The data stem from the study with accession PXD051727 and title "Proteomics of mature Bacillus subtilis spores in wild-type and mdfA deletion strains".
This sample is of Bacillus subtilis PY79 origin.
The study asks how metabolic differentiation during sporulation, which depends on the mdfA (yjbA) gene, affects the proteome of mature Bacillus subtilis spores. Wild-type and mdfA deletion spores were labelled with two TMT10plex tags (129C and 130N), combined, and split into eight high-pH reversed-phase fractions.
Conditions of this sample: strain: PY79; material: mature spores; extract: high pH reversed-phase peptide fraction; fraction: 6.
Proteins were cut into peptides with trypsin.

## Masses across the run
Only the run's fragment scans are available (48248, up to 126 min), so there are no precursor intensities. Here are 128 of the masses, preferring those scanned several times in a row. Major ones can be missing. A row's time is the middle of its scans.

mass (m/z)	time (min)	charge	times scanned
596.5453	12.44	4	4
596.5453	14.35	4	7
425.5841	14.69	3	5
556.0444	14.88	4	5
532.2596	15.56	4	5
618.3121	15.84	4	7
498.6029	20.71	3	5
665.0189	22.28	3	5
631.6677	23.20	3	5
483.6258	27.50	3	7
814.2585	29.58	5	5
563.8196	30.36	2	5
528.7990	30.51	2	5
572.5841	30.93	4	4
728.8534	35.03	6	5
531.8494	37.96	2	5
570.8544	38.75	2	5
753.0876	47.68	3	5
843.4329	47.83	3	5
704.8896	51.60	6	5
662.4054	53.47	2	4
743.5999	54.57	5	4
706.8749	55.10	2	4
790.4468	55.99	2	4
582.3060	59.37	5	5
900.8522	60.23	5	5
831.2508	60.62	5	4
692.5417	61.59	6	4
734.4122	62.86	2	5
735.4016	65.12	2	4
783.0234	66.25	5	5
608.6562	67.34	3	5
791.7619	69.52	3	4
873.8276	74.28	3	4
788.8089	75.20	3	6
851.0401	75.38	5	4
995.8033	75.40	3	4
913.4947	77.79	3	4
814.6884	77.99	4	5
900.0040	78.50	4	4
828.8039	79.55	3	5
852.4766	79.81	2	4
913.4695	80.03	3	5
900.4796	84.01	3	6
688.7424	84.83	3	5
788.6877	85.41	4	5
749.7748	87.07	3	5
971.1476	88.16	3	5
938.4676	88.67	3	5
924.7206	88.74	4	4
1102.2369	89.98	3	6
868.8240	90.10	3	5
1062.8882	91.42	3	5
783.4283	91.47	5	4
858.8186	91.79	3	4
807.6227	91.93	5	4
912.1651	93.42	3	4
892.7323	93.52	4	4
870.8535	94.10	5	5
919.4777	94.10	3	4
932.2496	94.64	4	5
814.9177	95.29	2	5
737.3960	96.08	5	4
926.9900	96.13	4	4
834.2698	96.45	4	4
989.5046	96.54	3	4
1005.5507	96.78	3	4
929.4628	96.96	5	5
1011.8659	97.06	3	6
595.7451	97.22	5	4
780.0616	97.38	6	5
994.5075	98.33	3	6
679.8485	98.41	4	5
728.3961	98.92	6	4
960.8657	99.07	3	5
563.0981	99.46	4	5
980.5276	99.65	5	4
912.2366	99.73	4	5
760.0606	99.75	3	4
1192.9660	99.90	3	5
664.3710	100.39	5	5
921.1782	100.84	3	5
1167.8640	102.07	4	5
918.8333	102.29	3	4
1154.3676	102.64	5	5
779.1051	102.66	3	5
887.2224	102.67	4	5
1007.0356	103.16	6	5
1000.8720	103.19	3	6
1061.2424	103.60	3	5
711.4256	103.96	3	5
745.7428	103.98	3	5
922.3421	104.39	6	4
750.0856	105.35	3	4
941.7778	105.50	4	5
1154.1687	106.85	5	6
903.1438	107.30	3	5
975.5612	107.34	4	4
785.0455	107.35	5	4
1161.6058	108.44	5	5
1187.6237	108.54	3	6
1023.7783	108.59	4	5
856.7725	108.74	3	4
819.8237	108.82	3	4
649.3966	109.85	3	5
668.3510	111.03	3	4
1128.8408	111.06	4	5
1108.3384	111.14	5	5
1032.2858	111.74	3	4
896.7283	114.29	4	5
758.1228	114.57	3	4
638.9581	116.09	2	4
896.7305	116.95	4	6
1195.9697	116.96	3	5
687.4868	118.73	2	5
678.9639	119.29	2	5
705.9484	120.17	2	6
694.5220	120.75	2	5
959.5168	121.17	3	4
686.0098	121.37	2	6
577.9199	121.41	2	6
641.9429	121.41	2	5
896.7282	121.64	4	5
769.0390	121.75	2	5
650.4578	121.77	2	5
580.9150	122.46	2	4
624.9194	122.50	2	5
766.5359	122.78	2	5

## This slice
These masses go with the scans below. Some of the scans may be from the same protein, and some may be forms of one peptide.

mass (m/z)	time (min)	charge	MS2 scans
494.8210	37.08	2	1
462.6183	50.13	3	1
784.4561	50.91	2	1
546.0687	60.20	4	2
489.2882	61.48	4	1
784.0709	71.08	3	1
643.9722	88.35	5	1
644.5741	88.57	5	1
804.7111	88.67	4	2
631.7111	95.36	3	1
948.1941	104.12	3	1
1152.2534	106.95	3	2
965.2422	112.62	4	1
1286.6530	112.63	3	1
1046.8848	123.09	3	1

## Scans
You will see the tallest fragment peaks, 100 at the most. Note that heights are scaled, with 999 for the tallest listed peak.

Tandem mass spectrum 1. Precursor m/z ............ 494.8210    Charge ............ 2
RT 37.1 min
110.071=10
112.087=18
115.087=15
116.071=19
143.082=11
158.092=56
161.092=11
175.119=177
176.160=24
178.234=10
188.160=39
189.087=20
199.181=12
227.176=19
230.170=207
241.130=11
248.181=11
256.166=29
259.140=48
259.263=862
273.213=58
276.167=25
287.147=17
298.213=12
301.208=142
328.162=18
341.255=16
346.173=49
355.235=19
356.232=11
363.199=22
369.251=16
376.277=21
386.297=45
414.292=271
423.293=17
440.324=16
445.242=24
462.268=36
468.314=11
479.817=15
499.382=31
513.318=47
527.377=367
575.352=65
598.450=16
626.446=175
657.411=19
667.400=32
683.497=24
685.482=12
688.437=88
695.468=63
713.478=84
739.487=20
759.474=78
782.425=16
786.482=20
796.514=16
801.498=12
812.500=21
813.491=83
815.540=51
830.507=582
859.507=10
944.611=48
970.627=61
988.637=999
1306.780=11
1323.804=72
Possible peptides:
- [TMT6plex]-AIIVSTR	99%
Annotation: immonium R-NH3 (112.087) | y1-NH3 (158.092) | y1 (175.119) | tag ion (230.170) | y2-NH3 (259.140) | a1 (273.213) | y2 (276.167) | b1 (301.208) | y3-NH3 (346.173) | y3 (363.199) | a2 (386.297) | b2 (414.292) | y4-NH3 (445.242) | y4 (462.268) | a3 (499.382) | b3 (527.377) | y5 (575.352) | a4 (598.450) | b4 (626.446) | a5 (685.482) | y6 (688.437) | b5-H2O (695.468) | b5 (713.478) | b6-H2O (796.514) | precursor (988.637)

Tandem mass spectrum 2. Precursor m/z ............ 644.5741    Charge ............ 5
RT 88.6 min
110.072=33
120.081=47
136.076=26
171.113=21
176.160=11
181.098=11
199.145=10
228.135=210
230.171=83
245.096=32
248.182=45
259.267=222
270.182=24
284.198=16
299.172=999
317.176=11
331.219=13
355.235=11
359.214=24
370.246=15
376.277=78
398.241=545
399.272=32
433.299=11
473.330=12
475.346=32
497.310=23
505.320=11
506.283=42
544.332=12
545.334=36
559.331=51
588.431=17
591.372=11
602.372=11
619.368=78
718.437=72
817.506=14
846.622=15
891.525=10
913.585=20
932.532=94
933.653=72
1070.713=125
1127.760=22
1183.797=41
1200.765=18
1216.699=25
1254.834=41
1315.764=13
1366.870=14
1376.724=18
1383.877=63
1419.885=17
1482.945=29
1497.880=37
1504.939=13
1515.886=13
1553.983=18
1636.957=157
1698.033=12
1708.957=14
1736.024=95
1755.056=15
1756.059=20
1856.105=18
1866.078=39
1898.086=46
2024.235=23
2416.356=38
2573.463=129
Possible peptides:
- [TMT6plex]-EFIVVDPM[Oxidation]LATGGSAVEAIHSLK[TMT6plex]K[TMT6plex] isolated at M+3	98%
Annotation: immonium H (110.072) | immonium F (120.081) | tag ion (230.171) | a1 (331.219) | b1 (359.214) | y1 (376.277) | b2 (506.283) | a3 (591.372) | b3 (619.368) | b4 (718.437) | b5 (817.506) | y3 (846.622) | b6 (932.532) | y4 (933.653) | y5 (1070.713) | y6 (1183.797) | y7 (1254.834) | y8 (1383.877) | y9 (1482.945) | y10 (1553.983) | y12 (1698.033) | y13 (1755.056) | y13 13C (1756.059) | y14 (1856.105)

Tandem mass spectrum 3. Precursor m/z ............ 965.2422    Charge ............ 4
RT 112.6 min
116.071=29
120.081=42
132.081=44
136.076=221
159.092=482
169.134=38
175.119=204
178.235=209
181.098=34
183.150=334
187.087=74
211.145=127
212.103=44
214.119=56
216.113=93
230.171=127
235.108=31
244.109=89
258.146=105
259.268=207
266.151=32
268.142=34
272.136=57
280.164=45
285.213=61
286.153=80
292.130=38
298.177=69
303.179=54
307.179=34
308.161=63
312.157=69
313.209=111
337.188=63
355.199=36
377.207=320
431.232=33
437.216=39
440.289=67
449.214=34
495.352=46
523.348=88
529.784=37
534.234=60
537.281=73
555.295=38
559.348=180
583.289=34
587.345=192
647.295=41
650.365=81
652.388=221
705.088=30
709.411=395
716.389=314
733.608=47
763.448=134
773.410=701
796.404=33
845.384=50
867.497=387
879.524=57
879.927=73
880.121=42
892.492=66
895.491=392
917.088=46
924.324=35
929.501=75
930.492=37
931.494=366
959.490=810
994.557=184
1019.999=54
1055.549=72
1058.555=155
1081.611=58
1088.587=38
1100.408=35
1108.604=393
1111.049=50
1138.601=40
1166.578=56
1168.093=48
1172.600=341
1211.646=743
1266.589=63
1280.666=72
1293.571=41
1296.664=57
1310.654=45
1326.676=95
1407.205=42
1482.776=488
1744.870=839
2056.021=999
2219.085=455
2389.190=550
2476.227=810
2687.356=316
Possible peptides:
- [TMT6plex]-M[Oxidation]PIEGWVNPLSGLYPVDFDRDGVYELLAYQR	99%
Annotation: immonium F (120.081) | immonium Y (136.076) | immonium W (159.092) | y1 (175.119) | int PI-CO (183.150) | int PI (211.145) | int NP (212.103) | int VN (214.119) | int GW-CO (216.113) | tag ion (230.171) | int AY (235.108) | int GW (244.109) | int LSG (258.146) | int DR (272.136) | int PLS-H2O (280.164) | y2-NH3 (286.153) | int YQ (292.130) | int PLS (298.177) | y2 (303.179) | int PVD (312.157) | int PLSG (355.199) | b1 (377.207) | int GLYP (431.232) | y3-NH3 (449.214) | b3-CH4SO (523.348) | int DFDR (534.234) | y4 (537.281) | a3 (559.348) | int PIEGW (583.289) | b3 (587.345) | y5 (650.365) | b4-CH4SO (652.388) | b5-CH4SO (709.411) | b4 (716.389) | y6 (763.448) | b5 (773.410) | y7 (892.492) | b6-CH4SO (895.491) | a6 (931.494) | b6 (959.490) | b7-CH4SO (994.557) | y17-NH3^2 (1019.999) | y8 (1055.549) | b7 (1058.555) | b8-CH4SO (1108.604) | y19^2 (1166.578) | b8 (1172.600) | y10 (1211.646) | y11 (1326.676) | y12 (1482.776) | y14 (1744.870) | y17 (2056.021) | y18 (2219.085) | y20 (2389.190) | y21 (2476.227)

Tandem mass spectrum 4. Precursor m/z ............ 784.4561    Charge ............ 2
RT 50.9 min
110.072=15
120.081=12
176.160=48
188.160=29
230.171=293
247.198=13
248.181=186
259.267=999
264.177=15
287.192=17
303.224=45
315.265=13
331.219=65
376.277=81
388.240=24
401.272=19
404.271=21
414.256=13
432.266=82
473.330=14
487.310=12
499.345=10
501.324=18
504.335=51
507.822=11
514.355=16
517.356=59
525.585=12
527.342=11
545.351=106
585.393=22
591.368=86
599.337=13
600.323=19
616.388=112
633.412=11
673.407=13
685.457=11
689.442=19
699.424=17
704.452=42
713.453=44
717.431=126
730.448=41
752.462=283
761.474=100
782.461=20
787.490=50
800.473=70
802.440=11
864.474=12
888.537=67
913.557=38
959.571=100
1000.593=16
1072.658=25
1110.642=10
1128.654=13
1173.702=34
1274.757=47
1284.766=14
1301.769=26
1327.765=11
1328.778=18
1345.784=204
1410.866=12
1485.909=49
Possible peptides:
- [TMT6plex]-TTLATM[Oxidation]LSQK[TMT6plex]	90%
Annotation: tag ion (230.171) | a1 (303.224) | b1 (331.219) | y1 (376.277) | a2 (404.271) | b2-H2O (414.256) | b2 (432.266) | y2-NH3 (487.310) | y2 (504.335) | a3 (517.356) | b3-H2O (527.342) | b3 (545.351) | y3 (591.368) | b4 (616.388) | a5 (689.442) | b5-H2O (699.424) | y4 (704.452) | b5 (717.431) | precursor-CH4SO^2 (752.462) | y5-CH4SO (787.490) | b6-CH4SO (800.473) | b6 (864.474) | y6-CH4SO (888.537) | b7-CH4SO (913.557) | y7-CH4SO (959.571) | b8-CH4SO (1000.593) | y8-CH4SO (1072.658) | b9-CH4SO (1128.654) | y9-CH4SO (1173.702)

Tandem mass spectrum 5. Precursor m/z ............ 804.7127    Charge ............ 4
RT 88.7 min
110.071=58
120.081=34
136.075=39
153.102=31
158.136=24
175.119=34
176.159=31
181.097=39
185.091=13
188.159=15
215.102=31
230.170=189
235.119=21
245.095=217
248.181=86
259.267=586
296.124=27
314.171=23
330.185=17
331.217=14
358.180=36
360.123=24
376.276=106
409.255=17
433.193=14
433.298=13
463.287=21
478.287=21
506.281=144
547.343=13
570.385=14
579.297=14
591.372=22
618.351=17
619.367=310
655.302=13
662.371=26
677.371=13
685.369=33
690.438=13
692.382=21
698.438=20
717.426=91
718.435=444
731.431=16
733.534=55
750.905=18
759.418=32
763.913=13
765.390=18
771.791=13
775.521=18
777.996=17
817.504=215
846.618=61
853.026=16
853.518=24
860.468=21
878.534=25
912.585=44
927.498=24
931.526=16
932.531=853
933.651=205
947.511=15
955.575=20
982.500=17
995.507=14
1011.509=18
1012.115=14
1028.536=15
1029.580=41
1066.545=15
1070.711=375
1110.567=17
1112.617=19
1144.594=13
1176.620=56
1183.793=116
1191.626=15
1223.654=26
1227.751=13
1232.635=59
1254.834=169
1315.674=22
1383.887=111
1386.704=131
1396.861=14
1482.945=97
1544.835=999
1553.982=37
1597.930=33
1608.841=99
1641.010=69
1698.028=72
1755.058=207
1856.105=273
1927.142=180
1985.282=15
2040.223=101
Possible peptides:
- [TMT6plex]-EFIVVDPM[Oxidation]LATGGSAVEAIHSLK[TMT6plex]K[TMT6plex]	98%
Annotation: immonium H (110.071) | immonium F (120.081) | int VD (215.102) | tag ion (230.170) | int PM[Oxidation] (245.095) | int VVD (314.171) | a1 (331.217) | int PM[Oxidation]L (358.180) | int DPM[Oxidation] (360.123) | y1 (376.276) | a2 (478.287) | b2 (506.281) | a3 (591.372) | b3 (619.367) | a4 (690.438) | b4 (718.435) | y2 (733.534) | b5 (817.504) | y3 (846.618) | b6 (932.531) | y4 (933.651) | b7 (1029.580) | y5 (1070.711) | b8-CH4SO (1112.617) | b8 (1176.620) | y6 (1183.793) | y7 (1254.834) | y8 (1383.887) | y9 (1482.945) | y10 (1553.982) | y11 (1641.010) | y12 (1698.028) | y13 (1755.058) | y14 (1856.105) | y15 (1927.142) | y16 (2040.223)

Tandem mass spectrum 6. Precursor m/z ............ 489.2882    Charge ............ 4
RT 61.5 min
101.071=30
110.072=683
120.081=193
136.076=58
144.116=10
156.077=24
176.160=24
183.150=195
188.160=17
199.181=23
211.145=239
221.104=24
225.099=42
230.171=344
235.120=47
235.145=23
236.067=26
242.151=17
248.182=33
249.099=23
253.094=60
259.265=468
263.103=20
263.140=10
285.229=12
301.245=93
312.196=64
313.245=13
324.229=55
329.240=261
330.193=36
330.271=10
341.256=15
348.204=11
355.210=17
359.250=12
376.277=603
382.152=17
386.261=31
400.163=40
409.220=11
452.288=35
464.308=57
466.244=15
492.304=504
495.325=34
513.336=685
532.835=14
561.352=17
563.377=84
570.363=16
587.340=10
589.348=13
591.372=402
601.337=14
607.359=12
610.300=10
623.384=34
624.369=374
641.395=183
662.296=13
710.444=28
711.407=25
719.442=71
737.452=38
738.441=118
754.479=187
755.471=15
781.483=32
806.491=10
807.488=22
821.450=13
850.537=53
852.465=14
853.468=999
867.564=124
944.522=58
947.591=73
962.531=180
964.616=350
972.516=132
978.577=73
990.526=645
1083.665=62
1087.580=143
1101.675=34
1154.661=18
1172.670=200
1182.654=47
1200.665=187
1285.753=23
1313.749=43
Possible peptides:
- [TMT6plex]-VYVFDHPLIQHK[TMT6plex]	99%
Annotation: immonium Q (101.071) | immonium H (110.072) | immonium F (120.081) | immonium Y (136.076) | int PL-CO (183.150) | int PL (211.145) | int DH-CO (225.099) | tag ion (230.171) | int HP (235.120) | int YV-CO (235.145) | int IQ (242.151) | int DH (253.094) | int FD (263.103) | int YV (263.140) | a1 (301.245) | int PLI (324.229) | b1 (329.240) | int HPL (348.204) | y1-NH3 (359.250) | y1 (376.277) | int FDH (400.163) | int PLIQ (452.288) | a2 (464.308) | b2 (492.304) | y2-H2O (495.325) | y2 (513.336) | a3 (563.377) | int PLIQH (589.348) | b3 (591.372) | y3-H2O (623.384) | y3-NH3 (624.369) | y3 (641.395) | a4 (710.444) | y4-NH3 (737.452) | b4 (738.441) | y4 (754.479) | y5-NH3 (850.537) | b5 (853.468) | y5 (867.564) | y6-NH3 (947.591) | a6 (962.531) | y6 (964.616) | b6-H2O (972.516) | b6 (990.526) | b7 (1087.580) | y7 (1101.675) | a8 (1172.670) | b8-H2O (1182.654) | b8 (1200.665) | a9 (1285.753) | b9 (1313.749)

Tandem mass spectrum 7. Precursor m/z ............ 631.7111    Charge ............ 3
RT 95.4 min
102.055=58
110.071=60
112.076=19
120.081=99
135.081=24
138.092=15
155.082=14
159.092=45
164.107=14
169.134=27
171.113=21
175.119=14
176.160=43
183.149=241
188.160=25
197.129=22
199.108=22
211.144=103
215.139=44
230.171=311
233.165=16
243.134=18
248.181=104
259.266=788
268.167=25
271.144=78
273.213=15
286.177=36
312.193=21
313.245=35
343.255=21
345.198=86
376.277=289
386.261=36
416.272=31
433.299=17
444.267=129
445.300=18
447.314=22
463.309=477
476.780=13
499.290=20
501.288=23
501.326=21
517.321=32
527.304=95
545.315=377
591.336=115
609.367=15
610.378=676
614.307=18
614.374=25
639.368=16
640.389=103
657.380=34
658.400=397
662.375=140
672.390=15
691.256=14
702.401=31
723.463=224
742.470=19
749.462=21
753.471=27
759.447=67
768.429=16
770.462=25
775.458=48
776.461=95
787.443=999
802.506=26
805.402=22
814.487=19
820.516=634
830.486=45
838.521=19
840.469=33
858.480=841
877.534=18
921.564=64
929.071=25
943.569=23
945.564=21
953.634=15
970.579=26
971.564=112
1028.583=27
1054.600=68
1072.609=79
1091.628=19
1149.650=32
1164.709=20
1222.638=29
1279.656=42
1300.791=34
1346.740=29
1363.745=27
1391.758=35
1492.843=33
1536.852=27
Possible peptides:
- [TMT6plex]-DVTIEAITPLFSK[TMT6plex] isolated at M+1	99%
Annotation: immonium E (102.055) | immonium F (120.081) | int TP-CO (171.113) | int PL-CO (183.149) | int TI-H2O (197.129) | int TP (199.108) | int PL (211.144) | int TI (215.139) | tag ion (230.171) | int IE (243.134) | int AIT-H2O (268.167) | int AIT (286.177) | int ITP (312.193) | b1 (345.198) | y1 (376.277) | a2 (416.272) | b2 (444.267) | y2-H2O (445.300) | y2 (463.309) | a3 (517.321) | b3-H2O (527.304) | b3 (545.315) | y3 (610.378) | b4-H2O (640.389) | b4 (658.400) | y4 (723.463) | a5 (759.447) | b5 (787.443) | y5-H2O (802.506) | y5 (820.516) | a6 (830.486) | b6-H2O (840.469) | b6 (858.480) | y6 (921.564) | a7 (943.569) | b7 (971.564) | b8-H2O (1054.600) | b8 (1072.609)

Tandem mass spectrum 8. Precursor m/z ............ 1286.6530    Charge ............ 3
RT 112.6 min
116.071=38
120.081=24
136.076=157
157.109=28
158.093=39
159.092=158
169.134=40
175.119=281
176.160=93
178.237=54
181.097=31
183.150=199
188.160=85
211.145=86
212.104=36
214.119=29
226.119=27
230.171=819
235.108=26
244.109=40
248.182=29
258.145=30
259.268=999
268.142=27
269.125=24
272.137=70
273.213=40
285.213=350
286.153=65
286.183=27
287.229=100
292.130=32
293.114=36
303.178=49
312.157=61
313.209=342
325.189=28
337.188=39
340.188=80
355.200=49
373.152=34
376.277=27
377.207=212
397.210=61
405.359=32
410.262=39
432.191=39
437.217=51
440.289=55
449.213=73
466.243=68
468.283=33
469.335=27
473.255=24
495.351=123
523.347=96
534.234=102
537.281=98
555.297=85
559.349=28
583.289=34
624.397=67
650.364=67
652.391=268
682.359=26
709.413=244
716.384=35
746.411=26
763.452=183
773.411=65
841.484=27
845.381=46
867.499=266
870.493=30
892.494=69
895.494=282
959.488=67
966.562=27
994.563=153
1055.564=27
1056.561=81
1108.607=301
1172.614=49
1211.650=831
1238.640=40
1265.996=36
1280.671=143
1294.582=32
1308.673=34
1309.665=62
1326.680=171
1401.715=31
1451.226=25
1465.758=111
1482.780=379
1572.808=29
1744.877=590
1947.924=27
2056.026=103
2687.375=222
Same neutral mass as scan 3, at another charge and at about the same time. The peaks in common include scan 3's y6, y7, y8, y10, y11, y12, y14 and y17.
Possible peptides:
- [TMT6plex]-M[Oxidation]PIEGWVNPLSGLYPVDFDRDGVYELLAYQR	99%
Annotation: immonium F (120.081) | immonium Y (136.076) | y1-H2O (157.109) | y1-NH3 (158.093) | immonium W (159.092) | y1 (175.119) | tag ion (230.171) | int LSG (258.145) | y2-NH3 (286.153) | y2 (303.178) | int PVD (312.157) | int NPL (325.189) | int PIE (340.188) | int PLSG (355.200) | int EGW (373.152) | b1 (377.207) | int PIEG (397.210) | b2-CH4SO (410.262) | y3-NH3 (449.213) | y3 (466.243) | int PLSGL (468.283) | b3-CH4SO (523.347) | int DFDR (534.234) | y4 (537.281) | a3 (559.349) | int PIEGW (583.289) | y5 (650.364) | b4-CH4SO (652.391) | int PIEGWV (682.359) | b5-CH4SO (709.413) | b4 (716.384) | y6 (763.452) | b5 (773.411) | y7 (892.494) | b6-CH4SO (895.494) | b6 (959.488) | b7-CH4SO (994.563) | y8 (1055.564) | b8-CH4SO (1108.607) | b8 (1172.614) | y10 (1211.650) | y11-H2O (1308.673) | y11 (1326.680) | y12-NH3 (1465.758) | y12 (1482.780) | y14 (1744.877) | y17 (2056.026)

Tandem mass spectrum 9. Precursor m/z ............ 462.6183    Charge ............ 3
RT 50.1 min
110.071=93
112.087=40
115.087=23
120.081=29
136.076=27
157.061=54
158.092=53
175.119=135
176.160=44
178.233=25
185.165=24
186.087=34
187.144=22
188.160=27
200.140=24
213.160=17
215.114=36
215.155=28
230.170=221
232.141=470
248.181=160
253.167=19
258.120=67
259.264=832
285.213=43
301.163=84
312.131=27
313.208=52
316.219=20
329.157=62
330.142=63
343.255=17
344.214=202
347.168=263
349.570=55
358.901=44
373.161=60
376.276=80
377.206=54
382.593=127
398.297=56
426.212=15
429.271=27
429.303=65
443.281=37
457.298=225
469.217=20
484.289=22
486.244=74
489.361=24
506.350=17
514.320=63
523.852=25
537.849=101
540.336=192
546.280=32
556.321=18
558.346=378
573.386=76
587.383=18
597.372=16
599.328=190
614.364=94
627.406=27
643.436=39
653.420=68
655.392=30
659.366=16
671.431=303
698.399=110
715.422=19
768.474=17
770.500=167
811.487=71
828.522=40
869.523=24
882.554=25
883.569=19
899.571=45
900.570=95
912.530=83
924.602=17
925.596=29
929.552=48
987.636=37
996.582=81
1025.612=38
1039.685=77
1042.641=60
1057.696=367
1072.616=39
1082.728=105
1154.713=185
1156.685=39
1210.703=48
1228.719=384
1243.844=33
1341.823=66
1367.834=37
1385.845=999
Possible peptides:
- [TMT6plex]-NITLVIRDGR	99%
Annotation: immonium R-NH3 (112.087) | y1-NH3 (158.092) | y1 (175.119) | y2-NH3 (215.114) | tag ion (230.170) | y2 (232.141) | a1 (316.219) | y3-H2O (329.157) | y3-NH3 (330.142) | b1 (344.214) | y3 (347.168) | a2 (429.303) | b2 (457.298) | int VIRD (484.289) | y4-NH3 (486.244) | b3-H2O (540.336) | b3 (558.346) | y5-NH3 (599.328) | a4 (643.436) | b4-H2O (653.420) | b4 (671.431) | y6-NH3 (698.399) | y6 (715.422) | b5 (770.500) | y7-NH3 (811.487) | y8-NH3 (912.530) | y8 (929.552) | y9-NH3 (1025.612) | b7 (1039.685) | y9 (1042.641) | b8 (1154.713) | precursor (1385.845)

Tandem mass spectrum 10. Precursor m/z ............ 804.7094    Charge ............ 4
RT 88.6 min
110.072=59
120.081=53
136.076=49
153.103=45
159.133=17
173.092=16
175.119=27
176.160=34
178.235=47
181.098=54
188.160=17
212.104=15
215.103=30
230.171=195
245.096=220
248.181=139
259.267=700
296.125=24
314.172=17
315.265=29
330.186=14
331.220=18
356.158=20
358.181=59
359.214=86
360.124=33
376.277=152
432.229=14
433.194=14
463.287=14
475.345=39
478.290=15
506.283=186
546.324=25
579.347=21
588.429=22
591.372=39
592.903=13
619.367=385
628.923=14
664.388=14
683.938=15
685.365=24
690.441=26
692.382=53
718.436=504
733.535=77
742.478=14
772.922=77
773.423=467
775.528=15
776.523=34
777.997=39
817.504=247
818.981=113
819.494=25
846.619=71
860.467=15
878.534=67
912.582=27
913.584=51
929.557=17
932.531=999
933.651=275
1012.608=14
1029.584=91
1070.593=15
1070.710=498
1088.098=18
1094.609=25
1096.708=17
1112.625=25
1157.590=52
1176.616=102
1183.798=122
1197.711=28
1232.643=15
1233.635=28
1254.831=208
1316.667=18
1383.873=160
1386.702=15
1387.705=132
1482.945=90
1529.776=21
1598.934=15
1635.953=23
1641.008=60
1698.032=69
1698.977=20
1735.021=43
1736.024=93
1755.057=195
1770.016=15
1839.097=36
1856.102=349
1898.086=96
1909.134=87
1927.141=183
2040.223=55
Same precursor as scan 5 and at about the same time. Shared peaks include scan 5's y8, y9, y11, y12, y13, y14, y15 and y16.
Possible peptides:
- [TMT6plex]-EFIVVDPM[Oxidation]LATGGSAVEAIHSLK[TMT6plex]K[TMT6plex]	90%
Annotation: immonium H (110.072) | immonium F (120.081) | int AT (173.092) | int VD (215.103) | tag ion (230.171) | int PM[Oxidation] (245.096) | int VVD (314.172) | a1 (331.220) | int PM[Oxidation]L (358.181) | b1 (359.214) | int DPM[Oxidation] (360.124) | y1 (376.277) | a2 (478.290) | b2 (506.283) | a3 (591.372) | b3 (619.367) | a4 (690.441) | b4 (718.436) | y2 (733.535) | b5 (817.504) | y3 (846.619) | b6 (932.531) | y4 (933.651) | b7 (1029.584) | y5 (1070.710) | b8-CH4SO (1112.625) | b8 (1176.616) | y6 (1183.798) | y7 (1254.831) | y8 (1383.873) | y9 (1482.945) | y11 (1641.008) | y12 (1698.032) | y13 (1755.057) | y14 (1856.102) | y15-H2O (1909.134) | y15 (1927.141) | y16 (2040.223)

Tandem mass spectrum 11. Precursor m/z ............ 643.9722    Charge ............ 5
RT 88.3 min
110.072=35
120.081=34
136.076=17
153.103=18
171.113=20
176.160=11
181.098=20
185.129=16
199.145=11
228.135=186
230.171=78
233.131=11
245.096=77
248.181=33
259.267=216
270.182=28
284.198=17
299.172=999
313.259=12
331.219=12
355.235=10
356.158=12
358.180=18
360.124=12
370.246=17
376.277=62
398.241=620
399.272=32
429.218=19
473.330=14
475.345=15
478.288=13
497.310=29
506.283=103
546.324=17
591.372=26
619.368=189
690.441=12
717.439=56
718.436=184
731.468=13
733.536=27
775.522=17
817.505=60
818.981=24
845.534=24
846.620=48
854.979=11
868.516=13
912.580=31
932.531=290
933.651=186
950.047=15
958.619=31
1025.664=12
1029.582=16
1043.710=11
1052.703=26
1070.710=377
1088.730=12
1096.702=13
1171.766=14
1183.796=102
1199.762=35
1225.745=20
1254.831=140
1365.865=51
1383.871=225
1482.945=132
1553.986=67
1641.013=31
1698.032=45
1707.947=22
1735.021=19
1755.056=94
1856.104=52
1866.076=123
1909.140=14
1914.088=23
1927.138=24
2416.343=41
The same neutral mass as scan 5, at another charge and at about the same time. Recurring here: scan 5's y8, y9, y10, y11, y12, y13, y14 and y15.
Possible peptides:
- [TMT6plex]-EFIVVDPM[Oxidation]LATGGSAVEAIHSLK[TMT6plex]K[TMT6plex]	99%
Annotation: immonium H (110.072) | immonium F (120.081) | int AV (171.113) | int LA (185.129) | int VV (199.145) | tag ion (230.171) | int PM[Oxidation] (245.096) | a1 (331.219) | int PM[Oxidation]L (358.180) | int DPM[Oxidation] (360.124) | y1 (376.277) | int PM[Oxidation]LA (429.218) | a2 (478.288) | b2 (506.283) | a3 (591.372) | b3 (619.368) | a4 (690.441) | b4 (718.436) | y2 (733.536) | b5 (817.505) | y3 (846.620) | b6 (932.531) | y4 (933.651) | b7 (1029.582) | y5-H2O (1052.703) | y5 (1070.710) | y6 (1183.796) | y7 (1254.831) | y8-H2O (1365.865) | y8 (1383.871) | y9 (1482.945) | y10 (1553.986) | y11 (1641.013) | y12 (1698.032) | y13 (1755.056) | y14 (1856.104) | y15-H2O (1909.140) | y15 (1927.138)

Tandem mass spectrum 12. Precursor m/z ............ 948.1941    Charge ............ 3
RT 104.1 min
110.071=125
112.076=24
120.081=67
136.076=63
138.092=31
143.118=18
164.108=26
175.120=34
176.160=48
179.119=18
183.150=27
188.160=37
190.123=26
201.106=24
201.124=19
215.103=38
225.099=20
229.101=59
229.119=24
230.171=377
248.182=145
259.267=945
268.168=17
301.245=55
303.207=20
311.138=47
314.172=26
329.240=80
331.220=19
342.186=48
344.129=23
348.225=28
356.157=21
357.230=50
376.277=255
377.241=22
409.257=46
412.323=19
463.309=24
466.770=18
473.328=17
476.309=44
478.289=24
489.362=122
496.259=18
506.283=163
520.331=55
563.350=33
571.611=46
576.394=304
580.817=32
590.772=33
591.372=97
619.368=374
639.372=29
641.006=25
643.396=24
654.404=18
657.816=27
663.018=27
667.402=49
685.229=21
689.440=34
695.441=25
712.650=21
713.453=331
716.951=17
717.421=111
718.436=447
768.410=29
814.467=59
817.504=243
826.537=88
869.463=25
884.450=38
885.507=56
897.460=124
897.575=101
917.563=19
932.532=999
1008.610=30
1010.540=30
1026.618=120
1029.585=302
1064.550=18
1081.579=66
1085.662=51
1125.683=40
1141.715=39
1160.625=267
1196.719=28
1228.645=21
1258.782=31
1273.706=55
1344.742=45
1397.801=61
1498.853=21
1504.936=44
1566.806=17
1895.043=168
Compared with scan 10, the neutral mass is about 373.25 Da lighter. The peaks in common include scan 10's b2, b3, b4, b5, b6, b7 and y1.
Possible peptides:
- [TMT6plex]-EFIVVDPMLATGGSAVEAIHSLK[TMT6plex]	98%
Annotation: immonium H (110.071) | immonium F (120.081) | int PM-CO (201.106) | int SL (201.124) | int VD (215.103) | int HS (225.099) | int PM (229.101) | int VE (229.119) | tag ion (230.171) | int VVD (314.172) | a1 (331.220) | int PML (342.186) | int DPM (344.129) | y4-H2O^2 (348.225) | y4^2 (357.230) | y1 (376.277) | a2 (478.289) | y2 (489.362) | b2 (506.283) | y8^2 (563.350) | y3 (576.394) | a3 (591.372) | b3 (619.368) | y4-H2O (695.441) | y4 (713.453) | b4 (718.436) | b5 (817.504) | y5 (826.537) | y6 (897.575) | b6 (932.532) | y7-H2O (1008.610) | y7 (1026.618) | b7 (1029.585) | y8 (1125.683) | b8 (1160.625) | y9 (1196.719) | b9 (1273.706) | b10 (1344.742) | y12 (1397.801) | y13 (1498.853)

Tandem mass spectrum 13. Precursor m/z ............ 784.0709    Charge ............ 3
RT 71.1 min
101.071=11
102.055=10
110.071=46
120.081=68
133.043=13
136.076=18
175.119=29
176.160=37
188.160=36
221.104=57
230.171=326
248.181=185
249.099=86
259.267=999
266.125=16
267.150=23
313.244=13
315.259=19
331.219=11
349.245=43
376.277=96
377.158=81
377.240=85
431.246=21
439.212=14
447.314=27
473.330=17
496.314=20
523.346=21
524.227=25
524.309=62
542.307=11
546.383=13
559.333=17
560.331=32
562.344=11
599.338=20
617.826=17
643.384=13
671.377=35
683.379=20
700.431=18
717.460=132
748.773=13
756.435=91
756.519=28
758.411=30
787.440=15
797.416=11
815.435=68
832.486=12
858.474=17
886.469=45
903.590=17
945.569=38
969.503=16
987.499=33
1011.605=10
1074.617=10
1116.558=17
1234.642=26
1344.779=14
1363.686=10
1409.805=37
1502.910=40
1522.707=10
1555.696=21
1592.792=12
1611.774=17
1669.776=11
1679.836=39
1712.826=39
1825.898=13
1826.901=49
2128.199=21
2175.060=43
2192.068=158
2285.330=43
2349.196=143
Possible peptides:
- [TMT6plex]-FFFSGATEC[Carbamidomethyl]ELDK[TMT6plex]QGR	99%
Annotation: immonium Q (101.071) | immonium E (102.055) | immonium F (120.081) | immonium C(cam) (133.043) | y1 (175.119) | tag ion (230.171) | a1 (349.245) | b1 (377.240) | a2 (496.314) | b2 (524.309) | y8^2 (617.826) | a3 (643.384) | b3 (671.377) | y4-NH3 (700.431) | y4 (717.460) | b4 (758.411) | a5 (787.440) | b5-H2O (797.416) | b5 (815.435) | y5 (832.486) | a6 (858.474) | b6 (886.469) | y6 (945.569) | b7-H2O (969.503) | y7 (1074.617) | b8 (1116.558) | y8 (1234.642) | y9 (1363.686) | y12 (1592.792) | y13 (1679.836) | y14 (1826.901)

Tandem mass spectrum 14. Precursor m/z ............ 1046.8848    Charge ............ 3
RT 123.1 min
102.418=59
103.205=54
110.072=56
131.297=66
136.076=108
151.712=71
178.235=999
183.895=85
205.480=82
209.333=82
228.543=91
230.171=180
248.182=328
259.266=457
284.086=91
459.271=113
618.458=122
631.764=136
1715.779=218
Possible peptides: unknown

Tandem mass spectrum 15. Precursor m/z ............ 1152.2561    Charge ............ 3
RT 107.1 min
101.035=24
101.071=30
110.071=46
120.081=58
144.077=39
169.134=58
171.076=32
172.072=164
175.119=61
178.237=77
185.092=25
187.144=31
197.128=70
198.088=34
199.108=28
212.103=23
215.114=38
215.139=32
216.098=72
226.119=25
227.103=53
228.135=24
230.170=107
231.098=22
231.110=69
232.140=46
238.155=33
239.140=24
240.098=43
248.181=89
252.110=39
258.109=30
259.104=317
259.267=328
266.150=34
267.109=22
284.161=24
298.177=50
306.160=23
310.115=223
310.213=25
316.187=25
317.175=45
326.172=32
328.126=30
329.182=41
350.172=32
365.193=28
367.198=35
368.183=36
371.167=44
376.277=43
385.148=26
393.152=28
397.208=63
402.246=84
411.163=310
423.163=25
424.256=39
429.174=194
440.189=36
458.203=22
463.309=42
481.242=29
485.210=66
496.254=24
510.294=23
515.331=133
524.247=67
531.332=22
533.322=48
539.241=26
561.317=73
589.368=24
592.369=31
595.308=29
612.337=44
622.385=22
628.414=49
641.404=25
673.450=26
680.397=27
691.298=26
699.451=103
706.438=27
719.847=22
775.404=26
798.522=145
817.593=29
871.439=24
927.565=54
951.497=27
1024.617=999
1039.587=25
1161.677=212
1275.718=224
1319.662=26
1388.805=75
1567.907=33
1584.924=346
Possible peptides: unidentified

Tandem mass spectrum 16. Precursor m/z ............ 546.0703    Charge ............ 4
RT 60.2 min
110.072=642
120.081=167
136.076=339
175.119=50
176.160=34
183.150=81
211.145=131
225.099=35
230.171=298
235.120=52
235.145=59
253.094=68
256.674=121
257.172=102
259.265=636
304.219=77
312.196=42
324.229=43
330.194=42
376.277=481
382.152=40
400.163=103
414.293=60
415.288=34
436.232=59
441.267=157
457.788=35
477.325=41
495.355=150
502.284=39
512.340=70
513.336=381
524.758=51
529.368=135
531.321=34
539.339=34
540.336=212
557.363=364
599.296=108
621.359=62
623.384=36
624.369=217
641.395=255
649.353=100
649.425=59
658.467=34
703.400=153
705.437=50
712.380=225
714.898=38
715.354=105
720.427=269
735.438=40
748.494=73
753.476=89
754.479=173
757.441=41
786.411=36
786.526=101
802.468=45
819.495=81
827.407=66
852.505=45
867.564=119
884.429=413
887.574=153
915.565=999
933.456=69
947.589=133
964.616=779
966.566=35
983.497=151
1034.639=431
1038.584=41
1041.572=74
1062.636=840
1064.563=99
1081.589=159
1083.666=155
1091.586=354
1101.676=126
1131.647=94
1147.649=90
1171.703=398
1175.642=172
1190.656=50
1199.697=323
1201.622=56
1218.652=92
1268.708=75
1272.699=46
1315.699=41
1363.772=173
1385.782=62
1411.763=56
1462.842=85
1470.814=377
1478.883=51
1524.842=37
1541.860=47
Against scan 6, this peptide measures about 227.13 Da heavier. Recurring here: scan 6's y1, y2, y3, y4, y5, y6 and y7.
Possible peptides:
- [Acetyl]-GK[TMT6plex]VYVFDHPLIQHK[TMT6plex]	99%
Annotation: immonium H (110.072) | immonium F (120.081) | immonium Y (136.076) | tag ion (230.171) | y2^2 (257.172) | int PLI (324.229) | y1 (376.277) | int FDH (400.163) | y2 (513.336) | b3-NH3 (539.339) | y3-H2O (623.384) | y3-NH3 (624.369) | y3 (641.395) | y4 (754.479) | y5 (867.564) | y6-NH3 (947.589) | y6 (964.616) | y7 (1101.676) | y9 (1363.772) | y10 (1462.842)

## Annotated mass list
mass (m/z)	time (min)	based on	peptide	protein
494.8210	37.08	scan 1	[TMT6plex]-AIIVSTR	yybI
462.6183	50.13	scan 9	[TMT6plex]-NITLVIRDGR	yybI
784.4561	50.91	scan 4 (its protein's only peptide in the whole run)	[TMT6plex]-TTLATM[Oxidation]LSQK[TMT6plex]	dgk (rests on one peptide)
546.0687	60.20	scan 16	[Acetyl]-GK[TMT6plex]VYVFDHPLIQHK[TMT6plex]	upp
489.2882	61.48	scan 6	[TMT6plex]-VYVFDHPLIQHK[TMT6plex]	upp
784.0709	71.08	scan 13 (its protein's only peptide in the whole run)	[TMT6plex]-FFFSGATEC[Carbamidomethyl]ELDK[TMT6plex]QGR	mraZ (rests on one peptide)
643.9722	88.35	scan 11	[TMT6plex]-EFIVVDPM[Oxidation]LATGGSAVEAIHSLK[TMT6plex]K[TMT6plex]	upp
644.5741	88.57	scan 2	[TMT6plex]-EFIVVDPM[Oxidation]LATGGSAVEAIHSLK[TMT6plex]K[TMT6plex] isolated at M+3	upp
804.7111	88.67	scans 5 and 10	[TMT6plex]-EFIVVDPM[Oxidation]LATGGSAVEAIHSLK[TMT6plex]K[TMT6plex]	upp
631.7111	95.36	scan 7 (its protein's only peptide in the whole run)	[TMT6plex]-DVTIEAITPLFSK[TMT6plex] isolated at M+1	moaB (rests on one peptide)
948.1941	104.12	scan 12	[TMT6plex]-EFIVVDPMLATGGSAVEAIHSLK[TMT6plex]	upp
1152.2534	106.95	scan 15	unassigned	-
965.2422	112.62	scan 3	[TMT6plex]-M[Oxidation]PIEGWVNPLSGLYPVDFDRDGVYELLAYQR	yybI
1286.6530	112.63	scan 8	[TMT6plex]-M[Oxidation]PIEGWVNPLSGLYPVDFDRDGVYELLAYQR	yybI
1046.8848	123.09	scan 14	unassigned	-

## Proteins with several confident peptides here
- Scans 1, 3, 8 and 9: 3 peptides of Uncharacterized protein YybI (yybI, P37495). These scans cover residues 34-40, 67-76 and 193-223 of its 262 residues.
- Scans 2, 5, 6, 10, 11, 12 and 16: 4 peptides of Uracil phosphoribosyltransferase (upp, P39149). These scans cover residues 2-15 and 126-149 of its 209 residues.